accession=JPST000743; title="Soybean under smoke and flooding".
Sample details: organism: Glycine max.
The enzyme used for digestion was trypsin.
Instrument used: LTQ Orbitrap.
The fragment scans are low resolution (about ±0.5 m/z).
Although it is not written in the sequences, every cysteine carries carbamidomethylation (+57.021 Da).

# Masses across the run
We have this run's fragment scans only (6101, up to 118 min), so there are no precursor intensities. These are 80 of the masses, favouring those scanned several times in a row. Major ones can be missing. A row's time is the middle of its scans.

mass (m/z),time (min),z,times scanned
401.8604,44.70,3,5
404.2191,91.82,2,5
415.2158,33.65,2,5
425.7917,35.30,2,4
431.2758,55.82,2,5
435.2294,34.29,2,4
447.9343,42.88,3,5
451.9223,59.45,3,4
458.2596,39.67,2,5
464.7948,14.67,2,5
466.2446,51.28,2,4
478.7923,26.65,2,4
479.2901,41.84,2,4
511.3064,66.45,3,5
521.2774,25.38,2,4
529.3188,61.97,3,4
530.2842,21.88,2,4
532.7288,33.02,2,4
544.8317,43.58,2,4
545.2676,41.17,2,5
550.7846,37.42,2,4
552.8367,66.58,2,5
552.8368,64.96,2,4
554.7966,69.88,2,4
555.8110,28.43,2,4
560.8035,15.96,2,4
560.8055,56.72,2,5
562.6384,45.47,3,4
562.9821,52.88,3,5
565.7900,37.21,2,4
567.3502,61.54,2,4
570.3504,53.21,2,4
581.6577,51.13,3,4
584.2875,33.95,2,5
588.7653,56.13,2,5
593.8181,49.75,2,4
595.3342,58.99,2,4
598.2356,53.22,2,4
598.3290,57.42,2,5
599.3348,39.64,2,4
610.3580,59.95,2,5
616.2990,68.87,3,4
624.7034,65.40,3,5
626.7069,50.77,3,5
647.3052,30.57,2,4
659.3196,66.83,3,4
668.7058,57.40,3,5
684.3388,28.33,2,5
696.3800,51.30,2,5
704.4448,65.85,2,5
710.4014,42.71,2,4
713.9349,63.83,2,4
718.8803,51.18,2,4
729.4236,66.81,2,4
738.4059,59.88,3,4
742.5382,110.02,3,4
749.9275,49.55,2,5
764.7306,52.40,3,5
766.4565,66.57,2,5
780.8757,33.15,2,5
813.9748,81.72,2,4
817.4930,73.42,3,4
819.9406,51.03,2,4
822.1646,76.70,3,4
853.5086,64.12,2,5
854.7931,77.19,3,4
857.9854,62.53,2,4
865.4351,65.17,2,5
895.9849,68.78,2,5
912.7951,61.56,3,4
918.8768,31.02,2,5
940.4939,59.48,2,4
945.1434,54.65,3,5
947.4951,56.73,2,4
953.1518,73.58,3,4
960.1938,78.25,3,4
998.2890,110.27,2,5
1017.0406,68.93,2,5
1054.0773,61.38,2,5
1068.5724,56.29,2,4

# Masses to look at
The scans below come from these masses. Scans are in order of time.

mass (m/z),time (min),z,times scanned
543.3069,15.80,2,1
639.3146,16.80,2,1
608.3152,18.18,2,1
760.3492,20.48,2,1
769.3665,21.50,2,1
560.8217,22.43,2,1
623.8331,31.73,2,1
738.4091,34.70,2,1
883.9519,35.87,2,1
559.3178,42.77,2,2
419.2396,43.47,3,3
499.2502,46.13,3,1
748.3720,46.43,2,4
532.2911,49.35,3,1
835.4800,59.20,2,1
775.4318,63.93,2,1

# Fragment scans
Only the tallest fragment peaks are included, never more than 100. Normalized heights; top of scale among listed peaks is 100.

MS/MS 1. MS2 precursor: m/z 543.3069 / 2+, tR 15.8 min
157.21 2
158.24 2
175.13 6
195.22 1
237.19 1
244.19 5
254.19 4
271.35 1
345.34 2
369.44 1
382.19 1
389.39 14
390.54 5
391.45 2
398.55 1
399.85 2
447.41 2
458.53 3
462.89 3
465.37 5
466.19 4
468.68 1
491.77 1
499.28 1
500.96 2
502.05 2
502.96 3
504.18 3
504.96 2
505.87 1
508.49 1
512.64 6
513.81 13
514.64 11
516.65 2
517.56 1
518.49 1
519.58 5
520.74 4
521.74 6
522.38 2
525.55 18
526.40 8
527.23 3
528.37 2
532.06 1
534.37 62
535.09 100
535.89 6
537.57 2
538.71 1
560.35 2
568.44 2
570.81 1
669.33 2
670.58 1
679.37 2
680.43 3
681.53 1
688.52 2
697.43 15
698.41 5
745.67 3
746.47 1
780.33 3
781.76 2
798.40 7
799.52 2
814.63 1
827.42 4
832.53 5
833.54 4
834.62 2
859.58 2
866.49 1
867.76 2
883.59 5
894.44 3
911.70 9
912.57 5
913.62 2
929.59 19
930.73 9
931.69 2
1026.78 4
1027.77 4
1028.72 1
Peak labels: {"y1 +R": 175.13, "y3 +TL": 389.39, "y6 +GIE": 688.52, "y7 +G": 745.67, "y8 +S": 832.53, "y9 +P": 929.59, "y9^2": 465.37, "b2 +RP": 254.19, "b6": 568.44, "b7 +E": 697.43, "b8 +T": 798.40, "b9 +L": 911.70, "b7-NH3": 680.43, "b8-H2O": 780.33, "b9-NH3": 894.44, "a9": 883.59, "parent-H2O^2": 534.37, "y3 iso1": 390.54, "b7-NH3 iso1": 681.53, "b7 iso1": 698.41, "y7 iso1": 746.47, "b8 iso1": 799.52, "y9 iso1": 930.73}
Suggested sequence: RPSGGIETLR, almost certain

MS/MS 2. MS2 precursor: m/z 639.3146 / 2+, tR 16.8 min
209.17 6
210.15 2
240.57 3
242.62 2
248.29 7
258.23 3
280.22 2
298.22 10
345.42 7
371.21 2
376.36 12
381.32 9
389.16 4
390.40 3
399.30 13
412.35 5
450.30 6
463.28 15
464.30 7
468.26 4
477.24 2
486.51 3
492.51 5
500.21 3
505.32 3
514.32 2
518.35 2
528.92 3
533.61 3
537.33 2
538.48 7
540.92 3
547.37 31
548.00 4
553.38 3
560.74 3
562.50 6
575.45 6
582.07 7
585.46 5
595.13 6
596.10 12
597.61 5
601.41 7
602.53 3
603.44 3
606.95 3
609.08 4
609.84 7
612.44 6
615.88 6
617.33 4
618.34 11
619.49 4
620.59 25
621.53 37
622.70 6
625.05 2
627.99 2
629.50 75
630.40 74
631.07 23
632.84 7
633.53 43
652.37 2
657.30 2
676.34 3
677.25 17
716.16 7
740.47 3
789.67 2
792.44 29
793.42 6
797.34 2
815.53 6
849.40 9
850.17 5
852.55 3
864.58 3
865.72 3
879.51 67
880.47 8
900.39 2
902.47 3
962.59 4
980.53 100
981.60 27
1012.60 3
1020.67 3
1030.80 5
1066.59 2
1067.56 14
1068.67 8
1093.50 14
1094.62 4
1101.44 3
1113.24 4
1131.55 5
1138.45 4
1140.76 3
Peak labels: {"y2 +TK": 248.29, "y4 +GA": 376.36, "y5 +S": 463.28, "y7 +DV": 677.25, "y8 +D": 792.44, "y9 +S": 879.51, "y10 +T": 980.53, "y11 +I": 1093.50, "y11^2": 547.37, "y12^2 +P": 596.10, "b3 +SPI": 298.22, "b4 +T": 399.30, "b6 +SD": 601.41, "b8 +DV": 815.53, "b9 +S": 902.47, "b12 +GAT": 1131.55, "y10-H2O": 962.59, "b3-H2O": 280.22, "b4-H2O": 381.32, "b5-H2O": 468.26, "b8-H2O": 797.34, "b11-H2O": 1012.60, "b6 iso1": 602.53, "y8 iso1": 793.42, "y9 iso1": 880.47, "y10 iso1": 981.60, "y11 iso1": 1094.62}
Suggested sequence: SPITSDDVSGATK, almost certain

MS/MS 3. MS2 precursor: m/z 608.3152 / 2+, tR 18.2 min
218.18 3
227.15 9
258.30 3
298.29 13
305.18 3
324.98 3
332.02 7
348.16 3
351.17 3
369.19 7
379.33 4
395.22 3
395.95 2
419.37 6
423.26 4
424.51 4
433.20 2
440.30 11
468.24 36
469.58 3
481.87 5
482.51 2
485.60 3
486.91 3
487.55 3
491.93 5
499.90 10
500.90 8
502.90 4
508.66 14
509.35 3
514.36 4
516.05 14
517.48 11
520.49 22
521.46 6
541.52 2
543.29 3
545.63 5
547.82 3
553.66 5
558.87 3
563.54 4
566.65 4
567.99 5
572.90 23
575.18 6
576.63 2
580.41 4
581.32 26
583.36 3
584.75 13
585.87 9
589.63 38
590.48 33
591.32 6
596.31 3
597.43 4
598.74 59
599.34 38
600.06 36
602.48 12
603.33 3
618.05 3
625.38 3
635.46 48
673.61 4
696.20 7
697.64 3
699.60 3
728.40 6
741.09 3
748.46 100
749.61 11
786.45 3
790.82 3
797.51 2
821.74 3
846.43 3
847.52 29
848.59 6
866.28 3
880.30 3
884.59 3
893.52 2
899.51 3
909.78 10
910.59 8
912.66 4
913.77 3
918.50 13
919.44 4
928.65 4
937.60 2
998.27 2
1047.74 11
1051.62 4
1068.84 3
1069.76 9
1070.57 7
Peak labels: {"y4": 419.37, "y5 +T": 520.49, "y6 +D": 635.46, "y7 +L": 748.46, "y8 +V": 847.52, "y9 +A": 918.50, "y10 +E": 1047.74, "y11^2 +P": 572.90, "b3 +APE": 298.29, "b4 +A": 369.19, "b5 +V": 468.24, "b6 +L": 581.32, "b8 +DT": 797.51, "b9 +S": 884.59, "b11 +GQ": 1069.76, "b4-H2O": 351.17, "b11-H2O": 1051.62, "a5": 440.30, "parent-H2O^2": 599.34, "y5 iso1": 521.46, "y7 iso1": 749.61, "y8 iso1": 848.59, "y9 iso1": 919.44, "b11 iso1": 1070.57}
Suggested sequence: APEAVLDTSGQK, almost certain

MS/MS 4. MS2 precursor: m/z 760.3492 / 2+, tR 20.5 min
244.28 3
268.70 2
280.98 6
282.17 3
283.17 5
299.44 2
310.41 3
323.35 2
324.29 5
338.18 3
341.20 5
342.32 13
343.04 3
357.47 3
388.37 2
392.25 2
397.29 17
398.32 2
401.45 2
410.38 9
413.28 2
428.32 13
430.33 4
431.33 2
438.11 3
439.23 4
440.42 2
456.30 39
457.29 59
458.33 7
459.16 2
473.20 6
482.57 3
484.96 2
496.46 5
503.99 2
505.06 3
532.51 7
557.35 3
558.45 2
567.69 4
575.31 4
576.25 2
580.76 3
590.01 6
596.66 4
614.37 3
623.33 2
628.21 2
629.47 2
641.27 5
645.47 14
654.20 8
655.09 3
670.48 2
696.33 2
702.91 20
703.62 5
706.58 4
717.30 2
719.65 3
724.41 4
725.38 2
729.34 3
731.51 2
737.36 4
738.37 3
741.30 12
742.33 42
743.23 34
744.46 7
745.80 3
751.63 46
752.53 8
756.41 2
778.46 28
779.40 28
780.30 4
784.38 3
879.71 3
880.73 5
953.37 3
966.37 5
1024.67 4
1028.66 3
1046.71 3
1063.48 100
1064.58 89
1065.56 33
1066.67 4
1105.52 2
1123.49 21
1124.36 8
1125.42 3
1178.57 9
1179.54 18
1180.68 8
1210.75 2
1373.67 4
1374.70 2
Peak labels: {"y3 +SYK": 397.29, "y4 +V": 496.46, "y7 +PNA": 778.46, "y10 +PST": 1063.48, "y11 +D": 1178.57, "y13^2 +PQ[Deamidated]": 702.91, "b3 +DPQ[Deamidated]": 342.32, "b4 +D": 457.29, "b6 +PS": 641.27, "b7 +T": 742.33, "b9 +PN": 953.37, "b11 +AV": 1123.49, "b13 +SY": 1373.67, "y12-H2O^2": 645.47, "b3-H2O": 324.29, "b4-H2O": 439.23, "b6-H2O": 623.33, "b7-H2O": 724.41, "b11-H2O": 1105.52, "parent-H2O^2": 751.63, "y3 iso1": 398.32, "b4 iso1": 458.33, "b11 iso1": 1124.36, "b13 iso1": 1374.70}
Suggested sequence: DPQ[Deamidated]DPSTPNAVSYK, about even or DPQDPSTPN[Deamidated]AVSYK, less likely
Too few site-determining ions to place the modification firmly.

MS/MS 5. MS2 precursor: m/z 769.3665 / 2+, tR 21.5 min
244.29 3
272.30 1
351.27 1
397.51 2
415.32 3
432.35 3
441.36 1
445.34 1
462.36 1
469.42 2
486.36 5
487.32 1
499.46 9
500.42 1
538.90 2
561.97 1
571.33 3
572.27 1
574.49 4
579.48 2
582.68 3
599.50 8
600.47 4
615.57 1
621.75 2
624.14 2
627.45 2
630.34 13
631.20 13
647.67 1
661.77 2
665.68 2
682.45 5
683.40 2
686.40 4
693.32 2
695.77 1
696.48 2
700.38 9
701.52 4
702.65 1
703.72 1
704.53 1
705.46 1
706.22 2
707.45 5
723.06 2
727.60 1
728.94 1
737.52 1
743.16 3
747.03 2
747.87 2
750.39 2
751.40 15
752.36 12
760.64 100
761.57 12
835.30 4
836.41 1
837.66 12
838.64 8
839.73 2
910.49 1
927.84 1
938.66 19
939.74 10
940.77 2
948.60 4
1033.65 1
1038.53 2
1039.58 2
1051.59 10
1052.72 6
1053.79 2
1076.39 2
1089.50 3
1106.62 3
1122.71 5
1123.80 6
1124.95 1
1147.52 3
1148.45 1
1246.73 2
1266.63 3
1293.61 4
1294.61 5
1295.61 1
Peak labels: {"y3 +CPR": 432.35, "y5 +QM[Oxidation]": 707.45, "y6 +Q": 835.30, "y7 +L": 948.60, "y9 +AQ": 1147.52, "y9^2": 574.49, "y10 +V": 1246.73, "b9": 1106.62, "b10 +C": 1266.63, "y3-NH3": 415.32, "b6-NH3": 686.40, "b9-NH3": 1089.50, "parent-H2O^2": 760.64, "y6 iso1": 836.41, "y9 iso1": 1148.45}
Suggested sequence: QYVAQLQQM[Oxidation]CPR, almost certain

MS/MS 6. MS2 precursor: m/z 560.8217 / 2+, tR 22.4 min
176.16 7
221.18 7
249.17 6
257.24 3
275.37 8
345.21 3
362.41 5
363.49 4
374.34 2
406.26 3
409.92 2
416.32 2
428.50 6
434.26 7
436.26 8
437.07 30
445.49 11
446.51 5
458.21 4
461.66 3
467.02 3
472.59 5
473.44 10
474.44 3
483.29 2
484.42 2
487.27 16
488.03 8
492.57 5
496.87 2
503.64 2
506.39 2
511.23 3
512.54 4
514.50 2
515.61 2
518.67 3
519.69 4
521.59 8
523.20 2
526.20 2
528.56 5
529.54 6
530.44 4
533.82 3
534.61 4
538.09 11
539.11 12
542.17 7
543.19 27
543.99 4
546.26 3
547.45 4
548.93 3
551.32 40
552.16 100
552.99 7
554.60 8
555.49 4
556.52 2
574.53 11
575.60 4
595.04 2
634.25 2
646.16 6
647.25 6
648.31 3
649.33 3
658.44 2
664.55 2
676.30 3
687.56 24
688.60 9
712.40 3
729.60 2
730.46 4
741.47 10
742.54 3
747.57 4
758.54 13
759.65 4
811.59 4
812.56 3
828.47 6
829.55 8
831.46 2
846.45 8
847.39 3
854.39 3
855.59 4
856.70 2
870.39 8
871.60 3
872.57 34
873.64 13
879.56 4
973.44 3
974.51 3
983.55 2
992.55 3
Peak labels: {"y2 +KK": 275.37, "y3 +V": 374.34, "y4 +A": 445.49, "y5 +E": 574.53, "y6 +L": 687.56, "y7 +A": 758.54, "y8 +N": 872.57, "y8^2": 437.07, "y9^2 +T": 487.27, "b2 +FT": 249.17, "b4 +NA": 434.26, "b5 +L": 547.45, "b6 +E": 676.30, "b7 +A": 747.57, "b8 +V": 846.45, "b9 +K": 974.51, "y7-NH3": 741.47, "b3-H2O": 345.21, "b4-H2O": 416.32, "b6-H2O": 658.44, "b7-NH3": 730.46, "b8-H2O": 828.47, "b8-NH3": 829.55, "a2": 221.18, "parent-H2O^2": 552.16, "y5 iso1": 575.60, "y6 iso1": 688.60, "y7-NH3 iso1": 742.54, "y7 iso1": 759.65, "b8 iso1": 847.39, "y8 iso1": 873.64}
Suggested sequence: FTNALEAVKK, almost certain

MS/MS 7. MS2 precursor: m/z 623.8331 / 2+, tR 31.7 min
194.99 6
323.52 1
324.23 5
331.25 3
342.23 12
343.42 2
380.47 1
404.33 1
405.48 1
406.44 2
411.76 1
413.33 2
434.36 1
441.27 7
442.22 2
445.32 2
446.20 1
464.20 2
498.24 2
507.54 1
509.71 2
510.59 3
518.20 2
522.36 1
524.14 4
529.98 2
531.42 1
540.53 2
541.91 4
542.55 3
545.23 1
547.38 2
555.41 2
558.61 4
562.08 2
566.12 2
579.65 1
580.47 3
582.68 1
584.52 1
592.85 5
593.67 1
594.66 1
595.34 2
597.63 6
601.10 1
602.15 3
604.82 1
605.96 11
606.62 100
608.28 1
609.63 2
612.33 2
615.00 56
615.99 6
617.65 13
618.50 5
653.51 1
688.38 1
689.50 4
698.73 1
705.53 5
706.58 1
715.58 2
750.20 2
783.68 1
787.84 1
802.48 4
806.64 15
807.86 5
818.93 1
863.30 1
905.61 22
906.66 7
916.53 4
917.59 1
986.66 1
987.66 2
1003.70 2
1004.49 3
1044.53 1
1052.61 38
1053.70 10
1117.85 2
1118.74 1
Peak labels: {"y3 +SPK": 331.25, "y4 +N": 445.32, "y6 +FI": 705.53, "y7 +T": 806.64, "y8 +V": 905.61, "y9 +F": 1052.61, "y10^2 +H": 595.34, "b2 +GH": 194.99, "b3 +F": 342.23, "b4 +V": 441.27, "b6 +TF": 689.50, "b7 +I": 802.48, "b8 +N": 916.53, "b3-H2O": 324.23, "parent-H2O^2": 615.00, "b4 iso1": 442.22, "y6 iso1": 706.58, "y8 iso1": 906.66, "b8 iso1": 917.59, "y9 iso1": 1053.70}
Suggested sequence: GHFVTFINSPK, almost certain

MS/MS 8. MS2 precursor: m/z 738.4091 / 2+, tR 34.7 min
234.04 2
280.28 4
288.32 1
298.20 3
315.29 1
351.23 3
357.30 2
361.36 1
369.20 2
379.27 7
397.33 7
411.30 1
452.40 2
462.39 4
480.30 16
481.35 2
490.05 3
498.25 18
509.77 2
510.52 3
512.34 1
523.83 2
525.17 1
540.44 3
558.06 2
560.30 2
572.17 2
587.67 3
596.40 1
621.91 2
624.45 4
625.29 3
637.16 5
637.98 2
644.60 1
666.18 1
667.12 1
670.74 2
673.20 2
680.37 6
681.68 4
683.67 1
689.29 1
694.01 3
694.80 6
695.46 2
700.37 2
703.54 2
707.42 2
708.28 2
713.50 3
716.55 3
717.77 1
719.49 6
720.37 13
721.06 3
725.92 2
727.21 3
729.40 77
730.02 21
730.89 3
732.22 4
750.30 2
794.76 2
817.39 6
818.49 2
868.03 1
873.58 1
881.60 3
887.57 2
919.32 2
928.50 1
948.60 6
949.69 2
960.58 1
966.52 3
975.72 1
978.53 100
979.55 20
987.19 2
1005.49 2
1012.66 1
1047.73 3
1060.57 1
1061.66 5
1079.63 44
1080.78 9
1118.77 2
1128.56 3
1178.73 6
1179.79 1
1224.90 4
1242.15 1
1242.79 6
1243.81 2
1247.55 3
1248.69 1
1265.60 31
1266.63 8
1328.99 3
Peak labels: {"y4": 510.52, "y8": 881.60, "y9 +P": 978.53, "y10 +T": 1079.63, "y11 +V": 1178.73, "y12 +S": 1265.60, "b3 +PLS": 298.20, "b5 +VT": 498.25, "b10": 966.52, "b12 +LY": 1242.79, "b3-H2O": 280.28, "b5-H2O": 480.30, "b10-H2O": 948.60, "a4": 369.20, "parent-H2O^2": 729.40, "b5-H2O iso1": 481.35, "y9 iso1": 979.55, "y10 iso1": 1080.78, "y11 iso1": 1179.79, "b12 iso1": 1243.81, "y12 iso1": 1266.63}
Suggested sequence: PLSVTPGNTVLYSK, almost certain

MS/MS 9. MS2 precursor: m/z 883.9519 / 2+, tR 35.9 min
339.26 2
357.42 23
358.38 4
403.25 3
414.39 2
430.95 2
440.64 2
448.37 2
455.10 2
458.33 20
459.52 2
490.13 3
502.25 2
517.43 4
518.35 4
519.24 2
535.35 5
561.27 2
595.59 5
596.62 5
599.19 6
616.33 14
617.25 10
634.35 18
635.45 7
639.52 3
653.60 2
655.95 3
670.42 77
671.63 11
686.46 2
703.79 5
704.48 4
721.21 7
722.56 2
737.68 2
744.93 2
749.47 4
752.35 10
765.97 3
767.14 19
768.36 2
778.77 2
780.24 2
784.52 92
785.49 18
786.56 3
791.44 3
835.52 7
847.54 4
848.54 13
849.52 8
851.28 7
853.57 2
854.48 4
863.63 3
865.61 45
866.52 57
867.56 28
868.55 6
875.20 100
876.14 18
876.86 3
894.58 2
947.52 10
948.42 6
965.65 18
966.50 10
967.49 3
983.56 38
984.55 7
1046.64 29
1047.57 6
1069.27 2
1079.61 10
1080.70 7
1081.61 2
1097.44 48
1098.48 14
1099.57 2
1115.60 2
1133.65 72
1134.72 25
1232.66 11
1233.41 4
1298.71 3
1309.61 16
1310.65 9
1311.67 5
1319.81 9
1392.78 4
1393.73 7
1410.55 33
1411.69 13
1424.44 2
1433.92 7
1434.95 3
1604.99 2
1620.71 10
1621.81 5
Peak labels: {"y3 +PLK": 357.42, "y4 +T": 458.33, "y6 +PD": 670.42, "y7 +N": 784.52, "y9 +YV": 1046.64, "y10 +S": 1133.65, "y11 +V": 1232.66, "y12 +S": 1319.81, "y14^2 +VN": 767.14, "b4": 448.37, "b5 +S": 535.35, "b6 +V": 634.35, "b9 +SYV": 983.56, "b10 +N": 1097.44, "b12 +PD": 1309.61, "b13 +T": 1410.55, "b15 +PL": 1620.71, "y3-H2O": 339.26, "y10-H2O": 1115.60, "b6-H2O": 616.33, "b7-NH3": 704.48, "b9-H2O": 965.65, "b10-H2O": 1079.61, "b13-NH3": 1393.73, "y8-NH3 or b8-H2O": 866.52, "parent-H2O^2": 875.20, "y3 iso1": 358.38, "y4 iso1": 459.52, "b6 iso1": 635.45, "y7 iso1": 785.49, "b9 iso1": 984.55, "y9 iso1": 1047.57, "b10-H2O iso1": 1080.70, "b10 iso1": 1098.48, "y10 iso1": 1134.72, "b12 iso1": 1310.65, "b13 iso1": 1411.69, "b15 iso1": 1621.81}
Suggested sequence: YAVNSVSYVNPDTPLK, almost certain

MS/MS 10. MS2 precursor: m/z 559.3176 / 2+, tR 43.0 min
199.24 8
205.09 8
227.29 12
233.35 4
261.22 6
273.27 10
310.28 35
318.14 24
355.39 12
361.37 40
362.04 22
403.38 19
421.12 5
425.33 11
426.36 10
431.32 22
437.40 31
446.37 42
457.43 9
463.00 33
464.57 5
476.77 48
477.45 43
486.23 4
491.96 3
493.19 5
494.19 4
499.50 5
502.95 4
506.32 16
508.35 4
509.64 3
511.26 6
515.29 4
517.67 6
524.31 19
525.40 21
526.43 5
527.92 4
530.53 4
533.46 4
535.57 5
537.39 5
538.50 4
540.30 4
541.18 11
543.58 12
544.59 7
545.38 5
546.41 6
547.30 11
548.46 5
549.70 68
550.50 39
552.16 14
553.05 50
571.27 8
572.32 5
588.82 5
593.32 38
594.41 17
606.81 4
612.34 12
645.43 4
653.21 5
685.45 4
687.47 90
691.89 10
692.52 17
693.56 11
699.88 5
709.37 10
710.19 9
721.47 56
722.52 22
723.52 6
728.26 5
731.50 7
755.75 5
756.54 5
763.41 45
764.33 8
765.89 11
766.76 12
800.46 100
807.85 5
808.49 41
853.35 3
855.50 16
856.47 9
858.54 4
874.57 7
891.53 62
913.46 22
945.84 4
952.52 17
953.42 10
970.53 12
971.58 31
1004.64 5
Peak labels: {"y4": 506.32, "y5 +S": 593.32, "y6 +V": 692.52, "y7 +A": 763.41, "y8 +Q": 891.53, "y8^2": 446.37, "y9 +L": 1004.64, "b2 +IL": 227.29, "b3 +Q": 355.39, "b4 +A": 426.36, "b5 +V": 525.40, "b6 +S": 612.34, "b8 +DM": 858.54, "b9 +L": 971.58, "y8-NH3": 874.57, "b5-NH3": 508.35, "b7-H2O": 709.37, "a2": 199.24, "b5 iso1": 526.43, "y7 iso1": 764.33}
Suggested sequence: ILQAVSDMLK, almost certain

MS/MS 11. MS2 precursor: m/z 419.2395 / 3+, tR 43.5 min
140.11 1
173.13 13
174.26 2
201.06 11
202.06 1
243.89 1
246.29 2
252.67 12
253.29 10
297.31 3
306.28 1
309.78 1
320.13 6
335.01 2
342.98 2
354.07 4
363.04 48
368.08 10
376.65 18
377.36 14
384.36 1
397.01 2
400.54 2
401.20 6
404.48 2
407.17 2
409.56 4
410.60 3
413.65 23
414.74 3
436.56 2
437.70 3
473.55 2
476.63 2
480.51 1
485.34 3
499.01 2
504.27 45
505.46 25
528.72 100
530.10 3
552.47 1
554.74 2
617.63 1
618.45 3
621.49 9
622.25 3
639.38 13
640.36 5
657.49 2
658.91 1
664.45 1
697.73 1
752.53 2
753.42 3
Peak labels: {"y4": 504.27, "y4^2": 252.67, "y9^2": 528.72, "b2 +SL": 201.06, "b6": 639.38, "b6^2": 320.13, "b7 +I": 752.53, "b7^2": 376.65, "a2": 173.13, "b7-H2O^2 or b7-NH3^2": 368.08, "parent-H2O^3": 413.65, "b6 iso1": 640.36}
Suggested sequence: SLSHDVIPLFK, highly likely

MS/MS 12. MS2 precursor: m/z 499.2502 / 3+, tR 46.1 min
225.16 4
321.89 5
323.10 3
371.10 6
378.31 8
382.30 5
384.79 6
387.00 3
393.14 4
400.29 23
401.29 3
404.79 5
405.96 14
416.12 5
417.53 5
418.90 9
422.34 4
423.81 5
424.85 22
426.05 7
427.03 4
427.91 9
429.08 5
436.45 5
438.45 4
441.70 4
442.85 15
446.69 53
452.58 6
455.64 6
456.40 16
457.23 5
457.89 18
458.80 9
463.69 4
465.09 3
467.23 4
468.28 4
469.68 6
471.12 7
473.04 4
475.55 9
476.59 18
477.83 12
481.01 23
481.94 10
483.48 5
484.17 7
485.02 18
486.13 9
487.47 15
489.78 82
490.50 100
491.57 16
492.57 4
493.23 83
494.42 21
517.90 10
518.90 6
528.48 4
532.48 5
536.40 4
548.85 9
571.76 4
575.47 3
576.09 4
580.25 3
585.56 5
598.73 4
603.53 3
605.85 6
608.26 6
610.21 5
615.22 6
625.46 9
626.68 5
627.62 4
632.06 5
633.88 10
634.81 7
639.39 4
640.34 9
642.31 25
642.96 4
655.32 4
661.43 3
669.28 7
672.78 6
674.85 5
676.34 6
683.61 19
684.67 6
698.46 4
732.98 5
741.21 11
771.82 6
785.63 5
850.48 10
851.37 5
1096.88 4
Peak labels: {"y4": 400.29, "y7 +GGQ": 642.31, "y8^2 +I": 378.31, "y12^2": 625.46, "b5": 640.34, "b6 +T": 741.21, "b7^2 +I": 427.91, "b8^2 +G": 456.40, "b9^2 +G": 485.02, "b10^2 +Q": 548.85, "b7-H2O^2": 418.90, "parent-H2O^3": 493.23, "y4 iso1": 401.29}
Suggested sequence: VFFDMTIGGQPAGR, almost certain

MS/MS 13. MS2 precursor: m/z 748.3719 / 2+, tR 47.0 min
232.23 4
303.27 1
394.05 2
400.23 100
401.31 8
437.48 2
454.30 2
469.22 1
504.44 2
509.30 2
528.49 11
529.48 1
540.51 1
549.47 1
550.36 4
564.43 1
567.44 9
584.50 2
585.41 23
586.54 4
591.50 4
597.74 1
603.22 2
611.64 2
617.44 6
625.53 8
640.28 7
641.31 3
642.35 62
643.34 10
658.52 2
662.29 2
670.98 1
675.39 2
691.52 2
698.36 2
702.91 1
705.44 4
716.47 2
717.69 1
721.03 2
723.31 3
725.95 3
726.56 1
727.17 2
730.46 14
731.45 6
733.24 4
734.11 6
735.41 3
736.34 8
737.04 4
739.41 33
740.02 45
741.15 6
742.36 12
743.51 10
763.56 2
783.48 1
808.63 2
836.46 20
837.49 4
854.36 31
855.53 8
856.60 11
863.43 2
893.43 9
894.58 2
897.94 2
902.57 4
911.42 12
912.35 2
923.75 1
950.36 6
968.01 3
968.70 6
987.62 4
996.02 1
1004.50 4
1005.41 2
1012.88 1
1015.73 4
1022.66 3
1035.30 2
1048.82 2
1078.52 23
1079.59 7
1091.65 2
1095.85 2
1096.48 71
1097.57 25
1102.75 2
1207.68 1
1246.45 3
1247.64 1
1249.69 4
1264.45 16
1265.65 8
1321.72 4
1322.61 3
The same neutral mass as scan 12, at another charge. Shared peaks include scan 12's b5, y4 and y7.
Peak labels: {"y2 +GR": 232.23, "y4 +PA": 400.23, "y5 +Q": 528.49, "y6 +G": 585.41, "y7 +G": 642.35, "y9 +TI": 856.60, "y10 +M": 987.62, "y12 +FD": 1249.69, "b4": 509.30, "b5 +M": 640.28, "b7 +TI": 854.36, "b8 +G": 911.42, "b10 +GQ": 1096.48, "b12 +PA": 1264.45, "b13 +G": 1321.72, "y6-H2O": 567.44, "b6-H2O": 723.31, "b7-H2O": 836.46, "b8-H2O": 893.43, "b9-H2O": 950.36, "b10-H2O": 1078.52, "b12-H2O": 1246.45, "parent-H2O^2": 739.41, "y4 iso1": 401.31, "y5 iso1": 529.48, "y6 iso1": 586.54, "b5 iso1": 641.31, "y7 iso1": 643.34, "b7-H2O iso1": 837.49, "b7 iso1": 855.53, "b8-H2O iso1": 894.58, "b8 iso1": 912.35, "b10 iso1": 1097.57, "b12 iso1": 1265.65, "b13 iso1": 1322.61}
Suggested sequence: VFFDMTIGGQPAGR, almost certain

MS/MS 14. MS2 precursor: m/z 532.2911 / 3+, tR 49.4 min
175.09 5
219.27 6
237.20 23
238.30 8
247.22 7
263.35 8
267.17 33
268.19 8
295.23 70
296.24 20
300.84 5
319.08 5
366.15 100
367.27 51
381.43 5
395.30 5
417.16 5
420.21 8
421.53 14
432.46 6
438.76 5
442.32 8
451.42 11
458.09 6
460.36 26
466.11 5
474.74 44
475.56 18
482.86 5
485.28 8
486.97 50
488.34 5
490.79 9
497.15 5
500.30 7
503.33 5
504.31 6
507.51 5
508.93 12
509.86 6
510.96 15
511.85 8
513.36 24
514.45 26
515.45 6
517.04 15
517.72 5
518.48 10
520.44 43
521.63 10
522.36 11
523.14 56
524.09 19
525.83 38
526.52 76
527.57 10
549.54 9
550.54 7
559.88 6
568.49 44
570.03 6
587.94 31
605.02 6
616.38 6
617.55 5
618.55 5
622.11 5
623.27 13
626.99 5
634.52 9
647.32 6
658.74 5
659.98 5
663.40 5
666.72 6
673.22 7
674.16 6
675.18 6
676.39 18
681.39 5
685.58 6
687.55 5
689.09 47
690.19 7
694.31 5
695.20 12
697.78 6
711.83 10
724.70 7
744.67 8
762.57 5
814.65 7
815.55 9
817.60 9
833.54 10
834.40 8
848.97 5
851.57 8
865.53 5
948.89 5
Peak labels: {"y3 +FVR": 421.53, "y4 +V": 520.44, "y5 +N": 634.52, "y8^2 +PLQ": 486.97, "y9^2 +Y": 568.49, "y12^2 +SSI": 711.83, "b5": 460.36, "b6 +Y": 623.27, "b8 +PL": 833.54, "b11^2 +QNV": 587.94, "b8-H2O": 815.55, "parent-H2O^3": 526.52, "y4 iso1": 521.63}
Suggested sequence: ATSSIYPLQNVFVR, almost certain

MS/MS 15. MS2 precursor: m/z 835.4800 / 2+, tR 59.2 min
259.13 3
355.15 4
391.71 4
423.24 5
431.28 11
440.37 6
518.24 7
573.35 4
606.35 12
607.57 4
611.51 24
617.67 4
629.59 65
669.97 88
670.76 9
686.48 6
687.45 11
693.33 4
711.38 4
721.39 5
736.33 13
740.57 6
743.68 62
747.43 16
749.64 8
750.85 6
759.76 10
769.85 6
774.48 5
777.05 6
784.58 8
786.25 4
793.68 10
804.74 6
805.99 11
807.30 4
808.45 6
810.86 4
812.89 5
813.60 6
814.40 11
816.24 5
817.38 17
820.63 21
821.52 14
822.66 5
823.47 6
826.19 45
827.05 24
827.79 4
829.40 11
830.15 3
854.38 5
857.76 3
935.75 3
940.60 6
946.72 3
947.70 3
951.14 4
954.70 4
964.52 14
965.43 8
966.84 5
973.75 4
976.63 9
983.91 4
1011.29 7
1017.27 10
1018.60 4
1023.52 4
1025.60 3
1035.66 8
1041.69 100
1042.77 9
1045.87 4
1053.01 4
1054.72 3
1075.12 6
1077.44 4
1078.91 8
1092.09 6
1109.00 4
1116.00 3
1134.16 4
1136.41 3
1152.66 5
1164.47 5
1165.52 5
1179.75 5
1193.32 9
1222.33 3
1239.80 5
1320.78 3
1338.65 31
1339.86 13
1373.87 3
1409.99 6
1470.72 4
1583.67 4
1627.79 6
Peak labels: {"y4": 431.28, "y5 +S": 518.24, "y8 +LVV": 829.40, "y10 +PD": 1041.69, "y13 +PTV": 1338.65, "y13^2": 669.97, "y14^2 +F": 743.68, "b6": 629.59, "b9 +PDL": 954.70, "b11 +VV": 1152.66, "b12 +S": 1239.80, "b14 +GI": 1409.99, "y10-H2O": 1023.52, "y13-H2O": 1320.78, "b6-H2O": 611.51, "b8-H2O": 823.47, "b10-H2O": 1035.66, "parent-H2O^2": 826.19, "y10 iso1": 1042.77}
Suggested sequence: ALFPTVPDLVVSGINK, almost certain

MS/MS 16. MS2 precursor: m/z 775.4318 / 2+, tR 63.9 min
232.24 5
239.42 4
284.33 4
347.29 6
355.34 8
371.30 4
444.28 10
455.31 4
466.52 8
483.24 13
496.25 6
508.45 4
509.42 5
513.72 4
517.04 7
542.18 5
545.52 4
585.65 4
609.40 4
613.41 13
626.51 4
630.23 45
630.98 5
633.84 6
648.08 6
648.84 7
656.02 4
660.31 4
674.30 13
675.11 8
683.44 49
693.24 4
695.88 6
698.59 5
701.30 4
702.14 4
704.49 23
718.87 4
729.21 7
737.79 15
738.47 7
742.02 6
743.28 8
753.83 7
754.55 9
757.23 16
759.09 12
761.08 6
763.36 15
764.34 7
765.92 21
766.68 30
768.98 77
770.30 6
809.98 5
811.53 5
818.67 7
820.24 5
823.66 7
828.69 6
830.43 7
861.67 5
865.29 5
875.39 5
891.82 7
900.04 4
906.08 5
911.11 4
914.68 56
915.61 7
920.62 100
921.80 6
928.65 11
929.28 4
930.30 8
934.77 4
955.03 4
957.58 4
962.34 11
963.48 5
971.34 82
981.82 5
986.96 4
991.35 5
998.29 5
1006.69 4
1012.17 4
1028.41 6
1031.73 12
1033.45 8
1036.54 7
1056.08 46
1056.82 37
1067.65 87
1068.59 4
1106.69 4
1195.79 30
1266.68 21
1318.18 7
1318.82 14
Peak labels: {"y2 +GR": 232.24, "y4 +VL": 444.28, "y5 +T": 545.52, "y7 +FM": 823.66, "y8 +P": 920.62, "y9 +F": 1067.65, "y10 +Q": 1195.79, "y11 +A": 1266.68, "y12^2 +V": 683.44, "b3 +IAV": 284.33, "b4 +A": 355.34, "b5 +Q": 483.24, "b6 +F": 630.23, "b10": 1106.69, "b12 +VL": 1318.82, "b6-NH3": 613.41, "a5": 455.31, "parent-H2O^2": 766.68, "y8 iso1": 921.80, "y9 iso1": 1068.59}
Suggested sequence: IAVAQFPFMTVLGR, almost certain

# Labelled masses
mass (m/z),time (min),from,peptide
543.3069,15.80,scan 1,RPSGGIETLR
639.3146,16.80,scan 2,SPITSDDVSGATK
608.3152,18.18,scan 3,APEAVLDTSGQK
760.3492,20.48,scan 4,DPQ[Deamidated]DPSTPNAVSYK (only a guess)
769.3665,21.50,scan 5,QYVAQLQQM[Oxidation]CPR
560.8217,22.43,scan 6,FTNALEAVKK
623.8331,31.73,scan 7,GHFVTFINSPK
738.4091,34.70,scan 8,PLSVTPGNTVLYSK
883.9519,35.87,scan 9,YAVNSVSYVNPDTPLK
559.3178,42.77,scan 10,ILQAVSDMLK
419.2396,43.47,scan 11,SLSHDVIPLFK
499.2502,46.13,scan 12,VFFDMTIGGQPAGR
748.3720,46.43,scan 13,VFFDMTIGGQPAGR
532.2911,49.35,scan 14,ATSSIYPLQNVFVR
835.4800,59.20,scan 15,ALFPTVPDLVVSGINK
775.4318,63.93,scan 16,IAVAQFPFMTVLGR